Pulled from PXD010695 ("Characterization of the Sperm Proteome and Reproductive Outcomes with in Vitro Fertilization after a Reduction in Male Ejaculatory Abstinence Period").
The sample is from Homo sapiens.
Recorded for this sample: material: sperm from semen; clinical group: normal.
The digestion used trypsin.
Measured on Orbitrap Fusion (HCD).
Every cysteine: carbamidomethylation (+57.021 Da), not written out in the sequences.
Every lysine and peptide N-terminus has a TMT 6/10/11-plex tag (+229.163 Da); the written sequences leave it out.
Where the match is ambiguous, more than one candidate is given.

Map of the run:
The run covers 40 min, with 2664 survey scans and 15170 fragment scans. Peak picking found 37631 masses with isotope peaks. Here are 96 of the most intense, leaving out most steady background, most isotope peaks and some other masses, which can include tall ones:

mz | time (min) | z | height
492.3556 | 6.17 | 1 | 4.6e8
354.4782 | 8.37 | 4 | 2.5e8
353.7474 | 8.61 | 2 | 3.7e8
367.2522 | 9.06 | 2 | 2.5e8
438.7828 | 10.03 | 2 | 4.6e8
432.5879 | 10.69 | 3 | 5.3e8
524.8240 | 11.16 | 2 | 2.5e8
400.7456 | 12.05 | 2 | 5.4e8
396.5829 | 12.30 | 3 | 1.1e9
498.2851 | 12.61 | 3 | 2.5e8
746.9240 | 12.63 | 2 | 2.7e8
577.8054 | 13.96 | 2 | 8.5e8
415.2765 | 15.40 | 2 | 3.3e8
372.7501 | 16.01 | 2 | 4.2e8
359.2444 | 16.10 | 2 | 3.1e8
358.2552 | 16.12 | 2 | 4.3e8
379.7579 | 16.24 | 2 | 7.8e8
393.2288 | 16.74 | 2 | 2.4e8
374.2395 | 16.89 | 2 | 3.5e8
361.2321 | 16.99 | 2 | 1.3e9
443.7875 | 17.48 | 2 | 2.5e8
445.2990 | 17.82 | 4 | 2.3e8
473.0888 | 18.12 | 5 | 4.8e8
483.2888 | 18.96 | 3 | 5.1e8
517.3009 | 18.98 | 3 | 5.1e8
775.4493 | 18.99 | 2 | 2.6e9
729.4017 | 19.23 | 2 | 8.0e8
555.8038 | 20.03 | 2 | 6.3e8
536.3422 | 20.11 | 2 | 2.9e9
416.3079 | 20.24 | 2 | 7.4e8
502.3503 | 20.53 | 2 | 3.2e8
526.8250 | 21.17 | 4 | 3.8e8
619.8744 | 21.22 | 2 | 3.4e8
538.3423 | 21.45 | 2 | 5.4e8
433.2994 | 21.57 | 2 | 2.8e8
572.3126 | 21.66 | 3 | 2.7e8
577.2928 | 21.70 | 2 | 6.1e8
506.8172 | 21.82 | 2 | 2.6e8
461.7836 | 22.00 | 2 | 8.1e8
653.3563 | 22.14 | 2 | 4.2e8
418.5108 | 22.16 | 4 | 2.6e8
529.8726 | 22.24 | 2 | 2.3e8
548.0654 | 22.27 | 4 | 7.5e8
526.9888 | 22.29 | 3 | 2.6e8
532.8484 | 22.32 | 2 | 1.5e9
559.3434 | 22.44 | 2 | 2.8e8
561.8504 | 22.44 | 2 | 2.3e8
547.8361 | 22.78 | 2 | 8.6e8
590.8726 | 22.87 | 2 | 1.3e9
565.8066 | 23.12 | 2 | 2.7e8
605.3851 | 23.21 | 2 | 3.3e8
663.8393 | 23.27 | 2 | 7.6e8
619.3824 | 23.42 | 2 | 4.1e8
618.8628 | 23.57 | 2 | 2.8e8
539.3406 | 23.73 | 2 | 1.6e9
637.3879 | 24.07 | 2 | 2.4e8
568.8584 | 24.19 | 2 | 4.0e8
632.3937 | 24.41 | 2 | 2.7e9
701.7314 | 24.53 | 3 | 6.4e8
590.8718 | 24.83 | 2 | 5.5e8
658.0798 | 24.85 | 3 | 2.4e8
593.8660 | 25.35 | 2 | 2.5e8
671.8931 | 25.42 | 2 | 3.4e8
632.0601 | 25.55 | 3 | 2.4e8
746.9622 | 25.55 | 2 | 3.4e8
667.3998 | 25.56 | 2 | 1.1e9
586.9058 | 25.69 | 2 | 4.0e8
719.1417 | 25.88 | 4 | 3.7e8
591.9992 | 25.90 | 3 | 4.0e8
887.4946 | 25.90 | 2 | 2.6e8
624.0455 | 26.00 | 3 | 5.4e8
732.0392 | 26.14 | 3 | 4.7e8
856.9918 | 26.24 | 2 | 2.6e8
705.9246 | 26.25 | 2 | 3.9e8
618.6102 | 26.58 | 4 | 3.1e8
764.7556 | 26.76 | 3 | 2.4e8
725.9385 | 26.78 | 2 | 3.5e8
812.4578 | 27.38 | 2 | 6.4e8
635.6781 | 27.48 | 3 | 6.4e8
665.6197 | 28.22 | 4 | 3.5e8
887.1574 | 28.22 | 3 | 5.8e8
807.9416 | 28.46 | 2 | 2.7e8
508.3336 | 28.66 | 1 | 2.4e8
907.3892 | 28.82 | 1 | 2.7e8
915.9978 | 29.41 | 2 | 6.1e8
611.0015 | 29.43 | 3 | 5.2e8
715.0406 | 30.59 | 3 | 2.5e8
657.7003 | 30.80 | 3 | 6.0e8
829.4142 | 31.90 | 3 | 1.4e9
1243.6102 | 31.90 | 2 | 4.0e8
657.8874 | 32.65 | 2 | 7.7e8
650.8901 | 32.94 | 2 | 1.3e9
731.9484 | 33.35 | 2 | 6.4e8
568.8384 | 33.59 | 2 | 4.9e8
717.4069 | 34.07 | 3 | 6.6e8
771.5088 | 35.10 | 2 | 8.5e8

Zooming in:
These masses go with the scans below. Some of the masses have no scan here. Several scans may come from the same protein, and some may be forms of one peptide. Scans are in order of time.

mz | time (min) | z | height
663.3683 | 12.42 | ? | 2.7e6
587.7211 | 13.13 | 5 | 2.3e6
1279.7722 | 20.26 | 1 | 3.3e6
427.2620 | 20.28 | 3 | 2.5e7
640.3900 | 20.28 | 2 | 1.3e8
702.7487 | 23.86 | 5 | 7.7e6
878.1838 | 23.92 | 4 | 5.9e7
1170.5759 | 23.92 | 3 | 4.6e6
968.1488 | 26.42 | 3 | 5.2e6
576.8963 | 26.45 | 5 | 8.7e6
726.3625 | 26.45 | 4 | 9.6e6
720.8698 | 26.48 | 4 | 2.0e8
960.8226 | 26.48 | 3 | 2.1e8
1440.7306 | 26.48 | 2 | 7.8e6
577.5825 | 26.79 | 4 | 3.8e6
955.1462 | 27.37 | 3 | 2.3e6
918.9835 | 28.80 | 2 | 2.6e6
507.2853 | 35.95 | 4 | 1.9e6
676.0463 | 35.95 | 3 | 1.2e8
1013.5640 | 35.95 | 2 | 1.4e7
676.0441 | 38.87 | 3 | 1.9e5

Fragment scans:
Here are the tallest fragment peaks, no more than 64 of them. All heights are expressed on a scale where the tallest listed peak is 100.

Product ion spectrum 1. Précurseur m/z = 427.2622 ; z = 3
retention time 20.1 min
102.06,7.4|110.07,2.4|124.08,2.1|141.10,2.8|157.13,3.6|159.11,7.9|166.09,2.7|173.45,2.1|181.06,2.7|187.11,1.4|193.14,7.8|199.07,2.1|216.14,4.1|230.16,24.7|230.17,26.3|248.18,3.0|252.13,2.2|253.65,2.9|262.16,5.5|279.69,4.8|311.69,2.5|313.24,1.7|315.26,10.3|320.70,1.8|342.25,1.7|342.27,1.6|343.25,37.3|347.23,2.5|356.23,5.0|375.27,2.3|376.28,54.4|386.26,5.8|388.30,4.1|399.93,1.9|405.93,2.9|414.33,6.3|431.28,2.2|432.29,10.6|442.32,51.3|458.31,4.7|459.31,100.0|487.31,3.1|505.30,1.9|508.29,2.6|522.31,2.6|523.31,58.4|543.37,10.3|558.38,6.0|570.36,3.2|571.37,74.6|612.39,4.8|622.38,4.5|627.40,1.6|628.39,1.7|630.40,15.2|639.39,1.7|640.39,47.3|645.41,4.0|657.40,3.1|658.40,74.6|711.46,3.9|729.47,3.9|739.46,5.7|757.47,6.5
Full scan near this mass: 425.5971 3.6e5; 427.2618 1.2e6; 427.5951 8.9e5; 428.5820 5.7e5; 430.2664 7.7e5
Assigned peaks:
y1+ +K	376.28
y2+ +M[Oxidation]	523.31
y2++	262.16
y3+ +V	622.38
y3++	311.69
b1+ +L	343.25
b2+ +V	442.32
b3+ +E	571.37
b4+ +S	658.40
b5+ +V	757.47
y2-CH4SO+	459.31
y2-H2O+	505.30
y2-CH4SO++	230.16
y2-NH3++	253.65
y3-CH4SO+	558.38
y3-CH4SO++	279.69
y4-CH4SO+	645.41
b4-H2O+	640.39
b5-H2O+	739.46
a1+	315.26
a2+	414.33
a3+	543.37
a4+	630.40
a5+	729.47
parent-CH4SO+++	405.93
internal SV-CO	159.11
internal SV	187.11
imm E	102.06
intact tag	230.17
Candidates, best first: {"LVESVM[Oxidation]K": "99%"}

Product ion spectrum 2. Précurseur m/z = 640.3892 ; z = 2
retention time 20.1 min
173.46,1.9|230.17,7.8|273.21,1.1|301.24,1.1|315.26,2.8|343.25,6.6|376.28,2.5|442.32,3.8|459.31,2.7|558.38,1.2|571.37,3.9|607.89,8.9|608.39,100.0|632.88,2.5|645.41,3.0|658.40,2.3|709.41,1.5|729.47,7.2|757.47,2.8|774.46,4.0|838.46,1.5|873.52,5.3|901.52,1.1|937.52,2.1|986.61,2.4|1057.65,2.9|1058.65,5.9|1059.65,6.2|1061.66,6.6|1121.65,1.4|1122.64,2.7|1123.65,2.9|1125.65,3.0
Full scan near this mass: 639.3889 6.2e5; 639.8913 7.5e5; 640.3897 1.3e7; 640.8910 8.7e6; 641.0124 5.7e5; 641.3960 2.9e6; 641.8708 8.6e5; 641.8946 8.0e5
Same neutral mass as scan 1, in a different charge state and at about the same time. Recurring here: that scan's b1+, b2+, b3+, b4+, b5+ and y1+.
Assigned peaks:
y1+ +K	376.28
y4+ +SVM[Oxidation]	709.41
y5+ +E	838.46
y6+ +V	937.52
b1+ +L	343.25
b2+ +V	442.32
b3+ +E	571.37
b4+ +S	658.40
b5+ +V	757.47
y2-CH4SO+	459.31
y3-CH4SO+	558.38
y4-CH4SO+	645.41
y5-CH4SO+	774.46
y6-CH4SO+	873.52
a1+	315.26
a5+	729.47
parent-CH4SO++	608.39
intact tag	230.17
Candidates, best first: {"LVESVM[Oxidation]K": "90%"}

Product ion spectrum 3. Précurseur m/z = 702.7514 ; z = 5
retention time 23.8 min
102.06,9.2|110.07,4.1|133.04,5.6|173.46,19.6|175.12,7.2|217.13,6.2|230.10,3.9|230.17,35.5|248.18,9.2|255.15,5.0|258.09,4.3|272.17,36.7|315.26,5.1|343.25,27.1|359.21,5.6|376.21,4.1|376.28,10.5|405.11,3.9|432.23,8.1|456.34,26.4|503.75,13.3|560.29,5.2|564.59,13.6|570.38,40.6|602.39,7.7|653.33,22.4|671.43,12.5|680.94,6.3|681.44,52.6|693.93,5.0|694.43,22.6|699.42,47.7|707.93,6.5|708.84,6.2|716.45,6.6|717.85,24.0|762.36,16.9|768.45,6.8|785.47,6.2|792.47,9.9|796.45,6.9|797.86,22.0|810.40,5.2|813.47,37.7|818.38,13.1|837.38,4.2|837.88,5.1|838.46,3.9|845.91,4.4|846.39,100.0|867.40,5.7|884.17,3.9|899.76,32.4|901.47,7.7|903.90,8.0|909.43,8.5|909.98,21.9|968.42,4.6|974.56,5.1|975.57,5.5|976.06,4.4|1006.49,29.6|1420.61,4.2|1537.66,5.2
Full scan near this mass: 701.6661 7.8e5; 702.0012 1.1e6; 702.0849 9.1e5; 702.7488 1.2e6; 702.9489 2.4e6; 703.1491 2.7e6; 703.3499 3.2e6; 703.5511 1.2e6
Assigned peaks:
y1+ +R	175.12
y2+ +P	272.17
y7++	560.29
y9++ +GE	653.33
y10++ +E	717.85
y11++ +C	797.86
y12++ +P	846.39
y12+++	564.59
y13++ +D	903.90
y14++ +E	968.42
y16+++ +KC	818.38
y17+++ +F	867.40
y18+++ +P	899.76
b1+ +L	343.25
b2+ +L	456.34
b3+ +N	570.38
b4+ +E	699.42
b5+ +N	813.47
b8++ +PFK	707.93
b11++ +CED	909.98
y2-NH3+	255.15
y10-H2O++	708.84
y12-H2O++	837.38
y12-NH3++	837.88
b5-NH3+	796.45
b11-NH3++	901.47
a1+	315.26
a4+	671.43
a5+	785.47
internal PC-CO	230.10
internal PC	258.09
internal CED	405.11
internal PFK	602.39
internal KCED	762.36
internal PFKCED	1006.49
imm E	102.06
imm C(cam)	133.04
intact tag	230.17
Candidates, best first: {"LLNENPFKCEDPCEGENKCSEPR": "99%"}

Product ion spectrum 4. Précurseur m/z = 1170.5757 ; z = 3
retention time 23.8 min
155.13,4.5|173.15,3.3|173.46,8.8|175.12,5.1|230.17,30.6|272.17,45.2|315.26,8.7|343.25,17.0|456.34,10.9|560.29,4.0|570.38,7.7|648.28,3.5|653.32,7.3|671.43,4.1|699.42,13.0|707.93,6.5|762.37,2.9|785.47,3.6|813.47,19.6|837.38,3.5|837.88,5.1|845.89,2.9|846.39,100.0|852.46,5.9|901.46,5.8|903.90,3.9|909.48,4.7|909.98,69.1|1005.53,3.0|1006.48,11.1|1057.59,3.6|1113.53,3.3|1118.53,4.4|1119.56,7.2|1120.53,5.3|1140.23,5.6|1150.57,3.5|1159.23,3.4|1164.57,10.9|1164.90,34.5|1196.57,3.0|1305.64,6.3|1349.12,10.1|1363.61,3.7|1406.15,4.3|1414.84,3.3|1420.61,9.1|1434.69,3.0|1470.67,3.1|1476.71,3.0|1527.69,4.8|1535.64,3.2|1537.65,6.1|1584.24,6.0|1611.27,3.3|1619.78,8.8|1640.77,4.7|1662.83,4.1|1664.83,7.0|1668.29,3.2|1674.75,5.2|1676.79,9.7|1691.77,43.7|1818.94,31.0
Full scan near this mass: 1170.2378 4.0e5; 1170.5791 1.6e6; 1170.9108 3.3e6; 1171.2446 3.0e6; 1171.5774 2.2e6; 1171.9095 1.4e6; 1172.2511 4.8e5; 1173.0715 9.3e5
The same neutral mass as scan 3, in a different charge state and at about the same time. The peaks in common include that scan's b8++, b11++, y1+, y2+, y7++, y9++, y12++ and y13++.
Assigned peaks:
y1+ +R	175.12
y2+ +P	272.17
y5+ +CSE	648.28
y6+ +K	1005.53
y7++ +N	560.29
y9+ +GE	1305.64
y9++	653.32
y10+ +E	1434.69
y12+ +PC	1691.77
y12++	846.39
y13++ +D	903.90
y18++	1349.12
y19++ +N	1406.15
y20++ +E	1470.67
y21++ +N	1527.69
y22++ +L	1584.24
b1+ +L	343.25
b2+ +L	456.34
b3+ +N	570.38
b4+ +E	699.42
b5+ +N	813.47
b7+ +PF	1057.59
b8+ +K	1414.84
b8++	707.93
b10++ +CE	852.46
b11+ +D	1818.94
b11++	909.98
b21++	1619.78
b22++ +P	1668.29
y12-NH3+	1674.75
y12-H2O++	837.38
y12-NH3++	837.88
b11-NH3++	901.46
b21-NH3++	1611.27
a1+	315.26
a4+	671.43
a5+	785.47
parent-H2O+++	1164.57
parent-NH3+++	1164.90
internal KCED	762.37
internal PFKCED	1006.48
intact tag	230.17
Candidates, best first: {"LLNENPFKCEDPCEGENKCSEPR": "99%"}

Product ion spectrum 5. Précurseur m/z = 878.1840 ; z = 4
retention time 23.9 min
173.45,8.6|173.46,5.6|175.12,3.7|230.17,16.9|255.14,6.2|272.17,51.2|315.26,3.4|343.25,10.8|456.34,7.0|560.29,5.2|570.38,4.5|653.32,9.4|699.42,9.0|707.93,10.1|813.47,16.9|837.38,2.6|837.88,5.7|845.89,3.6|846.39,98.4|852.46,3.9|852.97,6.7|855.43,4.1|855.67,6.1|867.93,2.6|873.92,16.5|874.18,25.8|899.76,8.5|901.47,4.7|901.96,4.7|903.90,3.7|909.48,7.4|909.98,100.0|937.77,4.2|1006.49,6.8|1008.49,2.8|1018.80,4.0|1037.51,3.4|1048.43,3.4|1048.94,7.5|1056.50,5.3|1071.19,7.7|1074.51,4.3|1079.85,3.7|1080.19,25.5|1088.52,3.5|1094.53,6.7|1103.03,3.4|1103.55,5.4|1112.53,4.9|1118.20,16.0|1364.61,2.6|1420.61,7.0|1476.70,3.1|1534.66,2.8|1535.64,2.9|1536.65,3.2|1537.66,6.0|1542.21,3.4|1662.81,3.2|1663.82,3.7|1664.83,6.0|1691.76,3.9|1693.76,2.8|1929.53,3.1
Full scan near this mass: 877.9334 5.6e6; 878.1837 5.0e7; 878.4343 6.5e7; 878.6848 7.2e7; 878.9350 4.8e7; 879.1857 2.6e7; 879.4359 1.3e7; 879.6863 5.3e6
Same neutral mass as scan 4, at another charge and at about the same time. Recurring here: that scan's b11++, y1+, y2+, y7++, y9++, y12+, y12++ and y13++.
Assigned peaks:
y1+ +R	175.12
y2+ +P	272.17
y7++	560.29
y9++ +GE	653.32
y12+ +PCE	1691.76
y12++	846.39
y13++ +D	903.90
y15++ +CE	1048.43
y18+++ +PFK	899.76
y19+++ +N	937.77
y21+++ +NE	1018.80
y22+++ +L	1056.50
b1+ +L	343.25
b2+ +L	456.34
b3+ +N	570.38
b4+ +E	699.42
b5+ +N	813.47
b8++ +PFK	707.93
b10++ +CE	852.46
b11++ +D	909.98
b14++ +PCE	1103.03
b21+++	1080.19
b22+++ +P	1112.53
y2-NH3+	255.14
y12-H2O++	837.38
y12-NH3++	837.88
b14-NH3++	1094.53
a1+	315.26
parent-NH3++++	873.92
internal PFKCED	1006.49
intact tag	230.17
b10++ isotope	852.97
parent-NH3++++ isotope	874.18
y15++ isotope	1048.94
Candidates, best first: {"LLNENPFKCEDPCEGENKCSEPR": "99%"}

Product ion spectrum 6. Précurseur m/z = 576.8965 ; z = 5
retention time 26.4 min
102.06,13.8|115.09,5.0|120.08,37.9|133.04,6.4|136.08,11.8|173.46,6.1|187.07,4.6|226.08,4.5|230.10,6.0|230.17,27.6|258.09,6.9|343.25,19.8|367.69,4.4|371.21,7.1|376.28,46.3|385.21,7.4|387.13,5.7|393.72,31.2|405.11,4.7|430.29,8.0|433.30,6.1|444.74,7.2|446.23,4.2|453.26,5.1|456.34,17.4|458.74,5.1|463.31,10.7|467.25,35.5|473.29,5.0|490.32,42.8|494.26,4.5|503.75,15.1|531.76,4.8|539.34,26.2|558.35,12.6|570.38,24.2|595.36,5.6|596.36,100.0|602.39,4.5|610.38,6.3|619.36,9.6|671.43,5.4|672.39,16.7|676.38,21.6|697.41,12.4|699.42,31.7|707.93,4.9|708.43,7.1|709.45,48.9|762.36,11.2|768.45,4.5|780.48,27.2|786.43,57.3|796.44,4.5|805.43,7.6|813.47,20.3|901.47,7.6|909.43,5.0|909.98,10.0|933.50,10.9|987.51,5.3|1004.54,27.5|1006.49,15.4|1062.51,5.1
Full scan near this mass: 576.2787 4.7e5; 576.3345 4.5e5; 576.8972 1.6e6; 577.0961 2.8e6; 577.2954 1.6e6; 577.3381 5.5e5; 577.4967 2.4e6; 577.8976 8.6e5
Compared with scan 4, the neutral mass is about 629.26 Da lighter. The peaks in common include that scan's b1+, b2+, b3+, b4+, b5+, b8++ and b11++. Shifted by that mass, divided by the ion's charge: scan 4's y6+ to 376.28 (y1+ here), y9+ to 676.38 (y4+ here), y10+ to 805.43 (y5+ here), y12+ to 1062.51 (y7+ here), y12++ to 531.76 (y7++ here).
Assigned peaks:
y1+ +K	376.28
y2+ +N	490.32
y3+ +E	619.36
y4+ +G	676.38
y5+ +E	805.43
y7+ +PC	1062.51
y7++	531.76
b1+ +L	343.25
b2+ +L	456.34
b3+ +N	570.38
b4+ +E	699.42
b5+ +N	813.47
b8++ +PFK	707.93
b11++ +CED	909.98
y2-NH3+	473.29
b5-NH3+	796.44
b11-NH3++	901.47
a4+	671.43
internal PCE	387.13
internal CED	405.11
internal PFK	602.39
internal KCED	762.36
internal PFKCED	1006.49
imm E	102.06
imm F	120.08
imm C(cam)	133.04
intact tag	230.17
b8++ isotope	708.43
Candidates, best first: {"LLNENPFKCEDPCEGENK": "99%"}

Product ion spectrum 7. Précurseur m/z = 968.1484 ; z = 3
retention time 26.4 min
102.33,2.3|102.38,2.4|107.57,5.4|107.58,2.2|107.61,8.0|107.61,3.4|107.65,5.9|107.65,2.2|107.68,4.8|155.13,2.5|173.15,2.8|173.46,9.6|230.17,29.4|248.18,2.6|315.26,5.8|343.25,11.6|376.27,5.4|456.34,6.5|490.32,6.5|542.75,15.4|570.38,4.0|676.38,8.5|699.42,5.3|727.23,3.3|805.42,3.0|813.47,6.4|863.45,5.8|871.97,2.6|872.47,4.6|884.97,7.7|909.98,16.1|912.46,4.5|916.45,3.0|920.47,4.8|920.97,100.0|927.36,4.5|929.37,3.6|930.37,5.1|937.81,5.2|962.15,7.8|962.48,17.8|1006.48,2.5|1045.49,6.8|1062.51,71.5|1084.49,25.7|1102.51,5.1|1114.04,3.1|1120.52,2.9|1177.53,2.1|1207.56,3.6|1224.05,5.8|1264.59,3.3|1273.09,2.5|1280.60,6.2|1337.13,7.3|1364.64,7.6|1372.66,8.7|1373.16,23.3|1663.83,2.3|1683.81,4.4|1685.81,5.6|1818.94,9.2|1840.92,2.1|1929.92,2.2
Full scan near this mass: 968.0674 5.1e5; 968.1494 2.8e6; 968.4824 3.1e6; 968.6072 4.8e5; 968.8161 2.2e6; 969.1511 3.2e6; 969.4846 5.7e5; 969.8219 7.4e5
Against scan 6, the neutral mass is about 21.98 Da heavier. Recurring here: scan 6's b3+, b4+, b5+, y1+, y2+, y4+, y5+ and y7+. Moved by the same mass, divided by the ion's charge: that scan's b11++ to 920.97.
Assigned peaks:
y1+ +K	376.27
y2+ +N	490.32
y4+ +GE	676.38
y5+ +E	805.42
y7+ +PC	1062.51
y8+ +D	1177.53
y13++	1045.49
y14++ +N	1102.51
y16++ +NE	1224.05
y17++ +L	1280.60
b1+ +L	343.25
b2+ +L	456.34
b3+ +N	570.38
b4+ +E	699.42
b5+ +N	813.47
b10++	863.45
b11+ +D	1840.92
b11++	920.97
b14++ +PCE	1114.04
b11-NH3++	912.46
a1+	315.26
parent-H2O+++	962.15
parent-NH3+++	962.48
intact tag	230.17
Candidates, best first: {"LLNENPFKCEDPCEGENK + a sodium ion in place of a proton (+21.982 Da) (site open)": "90%"}

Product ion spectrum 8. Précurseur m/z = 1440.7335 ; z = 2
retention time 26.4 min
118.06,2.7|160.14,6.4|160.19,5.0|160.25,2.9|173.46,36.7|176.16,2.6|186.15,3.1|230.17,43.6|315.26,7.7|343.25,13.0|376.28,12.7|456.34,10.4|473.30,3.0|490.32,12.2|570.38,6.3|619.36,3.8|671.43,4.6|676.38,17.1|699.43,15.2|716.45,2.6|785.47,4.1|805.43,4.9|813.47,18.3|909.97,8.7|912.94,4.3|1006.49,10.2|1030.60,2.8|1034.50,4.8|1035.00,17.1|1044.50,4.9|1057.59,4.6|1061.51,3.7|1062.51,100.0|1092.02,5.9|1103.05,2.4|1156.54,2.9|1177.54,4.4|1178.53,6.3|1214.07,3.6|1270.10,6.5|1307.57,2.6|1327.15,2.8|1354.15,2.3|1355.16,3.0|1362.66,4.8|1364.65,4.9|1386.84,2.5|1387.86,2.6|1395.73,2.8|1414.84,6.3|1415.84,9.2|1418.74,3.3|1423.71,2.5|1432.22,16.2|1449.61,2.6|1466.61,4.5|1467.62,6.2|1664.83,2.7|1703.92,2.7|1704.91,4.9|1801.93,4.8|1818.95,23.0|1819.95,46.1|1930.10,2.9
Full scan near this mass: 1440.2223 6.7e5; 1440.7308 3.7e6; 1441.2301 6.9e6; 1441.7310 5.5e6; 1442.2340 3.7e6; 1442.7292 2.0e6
Same neutral mass as scan 6, at another charge and at about the same time. Shared peaks include scan 6's b5+, b11++, y1+, y2+, y3+, y4+, y5+ and y7+.
Assigned peaks:
y1+ +K	376.28
y2+ +N	490.32
y3+ +E	619.36
y4+ +G	676.38
y5+ +E	805.43
y7+ +PC	1062.51
y8+ +D	1177.54
y10+ +CE	1466.61
y13++ +PFK	1034.50
b1+ +L	343.25
b2+ +L	456.34
b3+ +N	570.38
b4+ +E	699.43
b5+ +N	813.47
b7+ +PF	1057.59
b8+ +K	1414.84
b10+ +CE	1703.92
b11+ +D	1818.95
b11++	909.97
b14++ +PCE	1103.05
y2-NH3+	473.30
y7-H2O+	1044.50
b11-NH3+	1801.93
a1+	315.26
a4+	671.43
a5+	785.47
a8+	1386.84
parent-NH3++	1432.22
internal PFKCED	1006.49
intact tag	230.17
y8+ isotope	1178.53
a8+ isotope	1387.86
b8+ isotope	1415.84
y10+ isotope	1467.62
b11+ isotope	1819.95
Candidates, best first: {"LLNENPFKCEDPCEGENK": "99%"}

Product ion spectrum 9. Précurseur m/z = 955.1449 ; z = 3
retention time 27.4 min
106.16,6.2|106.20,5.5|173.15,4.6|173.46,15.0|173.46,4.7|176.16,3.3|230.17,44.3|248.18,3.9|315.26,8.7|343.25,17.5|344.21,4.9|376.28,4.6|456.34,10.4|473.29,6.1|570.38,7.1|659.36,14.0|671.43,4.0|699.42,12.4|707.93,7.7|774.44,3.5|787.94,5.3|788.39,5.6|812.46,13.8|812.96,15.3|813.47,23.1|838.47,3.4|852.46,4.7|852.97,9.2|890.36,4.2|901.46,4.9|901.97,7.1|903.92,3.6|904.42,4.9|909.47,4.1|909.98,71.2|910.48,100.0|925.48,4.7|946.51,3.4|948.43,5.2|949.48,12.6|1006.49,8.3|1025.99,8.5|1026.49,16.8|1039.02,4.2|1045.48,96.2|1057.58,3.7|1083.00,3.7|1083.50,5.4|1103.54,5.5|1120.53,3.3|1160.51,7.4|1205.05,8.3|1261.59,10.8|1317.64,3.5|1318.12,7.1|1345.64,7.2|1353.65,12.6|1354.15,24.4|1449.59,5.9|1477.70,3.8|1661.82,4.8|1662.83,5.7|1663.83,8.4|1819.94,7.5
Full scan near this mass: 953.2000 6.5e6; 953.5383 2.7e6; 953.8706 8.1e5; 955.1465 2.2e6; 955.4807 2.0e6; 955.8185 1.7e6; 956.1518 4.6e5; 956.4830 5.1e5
Compared with scan 6, this peptide measures about 17.03 Da lighter. Recurring here: that scan's b1+, b2+, b3+, b4+, b5+, b8++, b11++ and y1+. Shifted by that mass: that scan's y2+ to 473.29, y4+ to 659.36, y7+ to 1045.48.
Assigned peaks:
y1+ +K	376.28
y2+ +N[Ammonia-loss]	473.29
y4+ +GE	659.36
y6+ +CE	948.43
y7+ +P	1045.48
y8+ +D	1160.51
y10+ +CE	1449.59
y11++ +K	903.92
y13++ +PF	1025.99
y14++ +N	1083.00
b1+ +L	343.25
b2+ +L	456.34
b3+ +N	570.38
b4+ +E	699.42
b5+ +N	813.47
b7+ +PF	1057.58
b8++ +K	707.93
b9++ +C	787.94
b10++ +E	852.46
b11++ +D	909.98
b11-NH3++	901.46
a1+	315.26
a4+	671.43
parent-NH3+++	949.48
intact tag	230.17
b10++ isotope	852.97
b11-NH3++ isotope	901.97
y11++ isotope	904.42
b11++ isotope	910.48
y13++ isotope	1026.49
y14++ isotope	1083.50
Candidates, best first: {"LLNENPFKCEDPCEGEN[Ammonia-loss]K": "75%"}

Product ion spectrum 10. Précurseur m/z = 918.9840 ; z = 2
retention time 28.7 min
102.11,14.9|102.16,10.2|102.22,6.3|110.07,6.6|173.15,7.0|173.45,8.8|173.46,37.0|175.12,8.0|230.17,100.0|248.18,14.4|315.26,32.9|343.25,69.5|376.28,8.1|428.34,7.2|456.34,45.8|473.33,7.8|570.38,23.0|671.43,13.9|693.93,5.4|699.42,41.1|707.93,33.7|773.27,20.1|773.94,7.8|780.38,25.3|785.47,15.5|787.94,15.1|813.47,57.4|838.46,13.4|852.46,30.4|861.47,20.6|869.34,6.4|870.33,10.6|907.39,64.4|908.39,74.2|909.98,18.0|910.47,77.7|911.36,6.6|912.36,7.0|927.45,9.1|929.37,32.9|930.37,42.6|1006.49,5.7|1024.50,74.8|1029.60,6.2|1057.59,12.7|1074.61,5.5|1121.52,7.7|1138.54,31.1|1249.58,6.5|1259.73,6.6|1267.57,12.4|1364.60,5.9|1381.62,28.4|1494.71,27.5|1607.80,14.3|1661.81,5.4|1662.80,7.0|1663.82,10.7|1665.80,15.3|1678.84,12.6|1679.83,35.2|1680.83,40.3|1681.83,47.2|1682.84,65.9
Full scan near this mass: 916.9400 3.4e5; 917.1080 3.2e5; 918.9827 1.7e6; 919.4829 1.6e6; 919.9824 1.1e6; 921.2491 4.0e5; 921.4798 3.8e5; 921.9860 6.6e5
Relative to scan 6, this peptide measures about 1043.49 Da lighter. The peaks in common include scan 6's b1+, b2+, b3+, b4+, b5+ and b8++.
Assigned peaks:
y4+	780.38
y5+ +F	927.45
y6+ +P	1024.50
y7+ +N	1138.54
y8+ +E	1267.57
y9+ +N	1381.62
y10+ +L	1494.71
b1+ +L	343.25
b2+ +L	456.34
b3+ +N	570.38
b4+ +E	699.42
b5+ +N	813.47
b7+ +PF	1057.59
b8++ +K	707.93
b9++ +C	787.94
b10++ +E	852.46
y6-H2O+	1006.49
y7-NH3+	1121.52
y8-H2O+	1249.58
y9-NH3+	1364.60
a1+	315.26
a2+	428.34
a4+	671.43
a5+	785.47
a7+	1029.60
parent-H2O++	909.98
parent-NH3++	910.47
intact tag	230.17
Candidates, best first: {"LLNENPFKCED": "99%"}

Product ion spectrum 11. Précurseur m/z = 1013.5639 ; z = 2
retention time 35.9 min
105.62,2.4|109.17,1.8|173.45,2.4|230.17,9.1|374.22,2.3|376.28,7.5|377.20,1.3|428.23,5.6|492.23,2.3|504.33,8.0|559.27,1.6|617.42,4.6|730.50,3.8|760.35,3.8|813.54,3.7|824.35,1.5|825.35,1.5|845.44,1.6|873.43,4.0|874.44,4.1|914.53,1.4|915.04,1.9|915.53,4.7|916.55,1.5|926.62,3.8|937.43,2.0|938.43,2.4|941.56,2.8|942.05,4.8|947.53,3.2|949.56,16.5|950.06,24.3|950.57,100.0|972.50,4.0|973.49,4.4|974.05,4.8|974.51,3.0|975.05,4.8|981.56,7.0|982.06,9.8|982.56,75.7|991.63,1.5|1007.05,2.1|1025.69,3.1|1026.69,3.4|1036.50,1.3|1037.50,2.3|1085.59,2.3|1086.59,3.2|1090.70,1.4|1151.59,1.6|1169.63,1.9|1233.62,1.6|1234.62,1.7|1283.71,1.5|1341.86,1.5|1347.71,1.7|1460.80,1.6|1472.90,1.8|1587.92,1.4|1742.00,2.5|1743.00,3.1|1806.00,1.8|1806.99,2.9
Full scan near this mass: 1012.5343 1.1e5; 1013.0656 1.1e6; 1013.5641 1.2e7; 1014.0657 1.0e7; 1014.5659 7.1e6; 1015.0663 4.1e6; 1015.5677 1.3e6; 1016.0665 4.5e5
Assigned peaks:
y1+ +K	376.28
y2+ +Q	504.33
y3+ +I	617.42
y4+ +L	730.50
b1+ +M[Oxidation]	377.20
b2+ +D	492.23
b5+ +MSN	824.35
b6+ +I	937.43
b7+ +V	1036.50
y5-CH4SO+	813.54
y6-CH4SO+	926.62
y7-CH4SO+	1025.69
b2-CH4SO+	428.23
b3-CH4SO+	559.27
b5-CH4SO+	760.35
b6-CH4SO+	873.43
b7-CH4SO+	972.50
b8-CH4SO+	1085.59
parent-CH4SO++	981.56
intact tag	230.17
b5+ isotope	825.35
b6-CH4SO+ isotope	874.44
parent-CH4SO++ isotope	982.06
y7-CH4SO+ isotope	1026.69
Candidates, best first: {"M[Oxidation]DMSNIVLM[Oxidation]LIQK": "90%"}

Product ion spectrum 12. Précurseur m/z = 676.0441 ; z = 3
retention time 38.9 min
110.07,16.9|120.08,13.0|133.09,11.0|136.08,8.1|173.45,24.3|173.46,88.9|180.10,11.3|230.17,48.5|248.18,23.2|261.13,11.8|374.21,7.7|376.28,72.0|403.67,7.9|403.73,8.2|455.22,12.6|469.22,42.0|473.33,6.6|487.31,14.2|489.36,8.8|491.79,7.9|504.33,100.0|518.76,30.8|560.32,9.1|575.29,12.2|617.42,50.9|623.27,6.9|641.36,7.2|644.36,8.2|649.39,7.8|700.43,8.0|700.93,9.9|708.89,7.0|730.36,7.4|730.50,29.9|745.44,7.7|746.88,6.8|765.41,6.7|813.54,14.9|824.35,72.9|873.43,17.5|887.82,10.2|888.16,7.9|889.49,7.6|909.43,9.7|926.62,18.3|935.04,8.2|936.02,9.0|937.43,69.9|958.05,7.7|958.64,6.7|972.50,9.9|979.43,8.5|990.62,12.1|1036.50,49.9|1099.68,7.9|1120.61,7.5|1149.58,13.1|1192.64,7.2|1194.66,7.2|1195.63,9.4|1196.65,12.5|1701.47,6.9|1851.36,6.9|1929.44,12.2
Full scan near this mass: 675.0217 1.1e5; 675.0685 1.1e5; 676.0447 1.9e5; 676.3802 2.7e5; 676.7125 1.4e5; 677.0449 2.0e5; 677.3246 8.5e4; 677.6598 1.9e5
The same neutral mass as scan 11, at another charge, but 3 min later. Shared peaks include scan 11's b5+, b6+, b7+, y1+, y2+, y3+ and y4+.
Assigned peaks:
y1+ +K	376.28
y2+ +Q	504.33
y3+ +I	617.42
y4+ +L	730.50
y6+ +LM[Oxidation]	990.62
b3+ +M[Oxidation]DM	623.27
b5+ +SN	824.35
b6+ +I	937.43
b7+ +V	1036.50
b8+ +L	1149.58
y2-NH3+	487.31
y5-CH4SO+	813.54
y6-CH4SO+	926.62
b6-CH4SO+	873.43
b7-CH4SO+	972.50
a6+	909.43
internal LM[Oxidation]	261.13
internal LM[Oxidation]L	374.21
intact tag	230.17
Candidates, best first: {"M[Oxidation]DMSNIVLM[Oxidation]LIQK": "70%", "MDM[Oxidation]SNIVLM[Oxidation]LIQK": "30%"}
Too few site-determining ions to place the modification firmly.

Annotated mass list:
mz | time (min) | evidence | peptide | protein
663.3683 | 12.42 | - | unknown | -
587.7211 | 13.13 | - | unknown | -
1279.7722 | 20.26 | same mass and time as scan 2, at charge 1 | LVESVM[Oxidation]K | AKAP4
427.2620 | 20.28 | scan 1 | LVESVM[Oxidation]K | AKAP4
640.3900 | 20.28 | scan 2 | LVESVM[Oxidation]K | AKAP4
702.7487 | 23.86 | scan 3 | LLNENPFKCEDPCEGENKCSEPR | AKAP4
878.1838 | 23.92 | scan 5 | LLNENPFKCEDPCEGENKCSEPR | AKAP4
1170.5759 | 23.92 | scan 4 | LLNENPFKCEDPCEGENKCSEPR | AKAP4
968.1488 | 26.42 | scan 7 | LLNENPFKCEDPCEGENK plus a sodium ion in place of a proton (+21.982 Da), site not determined | AKAP4
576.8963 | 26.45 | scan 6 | LLNENPFKCEDPCEGENK | AKAP4
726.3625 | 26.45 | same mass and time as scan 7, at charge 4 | LLNENPFKCEDPCEGENK with a sodium ion in place of a proton (+21.982 Da); the site is not settled | AKAP4
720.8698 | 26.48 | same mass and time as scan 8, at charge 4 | LLNENPFKCEDPCEGENK | AKAP4
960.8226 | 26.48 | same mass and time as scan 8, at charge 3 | LLNENPFKCEDPCEGENK | AKAP4
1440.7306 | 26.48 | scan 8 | LLNENPFKCEDPCEGENK | AKAP4
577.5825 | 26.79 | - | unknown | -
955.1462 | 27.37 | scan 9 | LLNENPFKCEDPCEGEN[Ammonia-loss]K (uncertain) | AKAP4, if the peptide is right
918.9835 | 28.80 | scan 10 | LLNENPFKCED | AKAP4
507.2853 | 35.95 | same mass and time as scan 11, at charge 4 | M[Oxidation]DMSNIVLM[Oxidation]LIQK | AKAP4
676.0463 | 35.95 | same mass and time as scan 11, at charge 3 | M[Oxidation]DMSNIVLM[Oxidation]LIQK | AKAP4
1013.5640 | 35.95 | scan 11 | M[Oxidation]DMSNIVLM[Oxidation]LIQK | AKAP4
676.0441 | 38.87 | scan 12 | M[Oxidation]DMSNIVLM[Oxidation]LIQK (site uncertain) | AKAP4

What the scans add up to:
- Scans 1, 2, 3, 4, 5, 6, 7, 8, 10, 11 and 12: 5 peptides of A-kinase anchor protein 4 (AKAP4, Q5JQC9). These scans cover residues 624-659 and 700-706 of its 854 residues. Scan 9 may belong here too.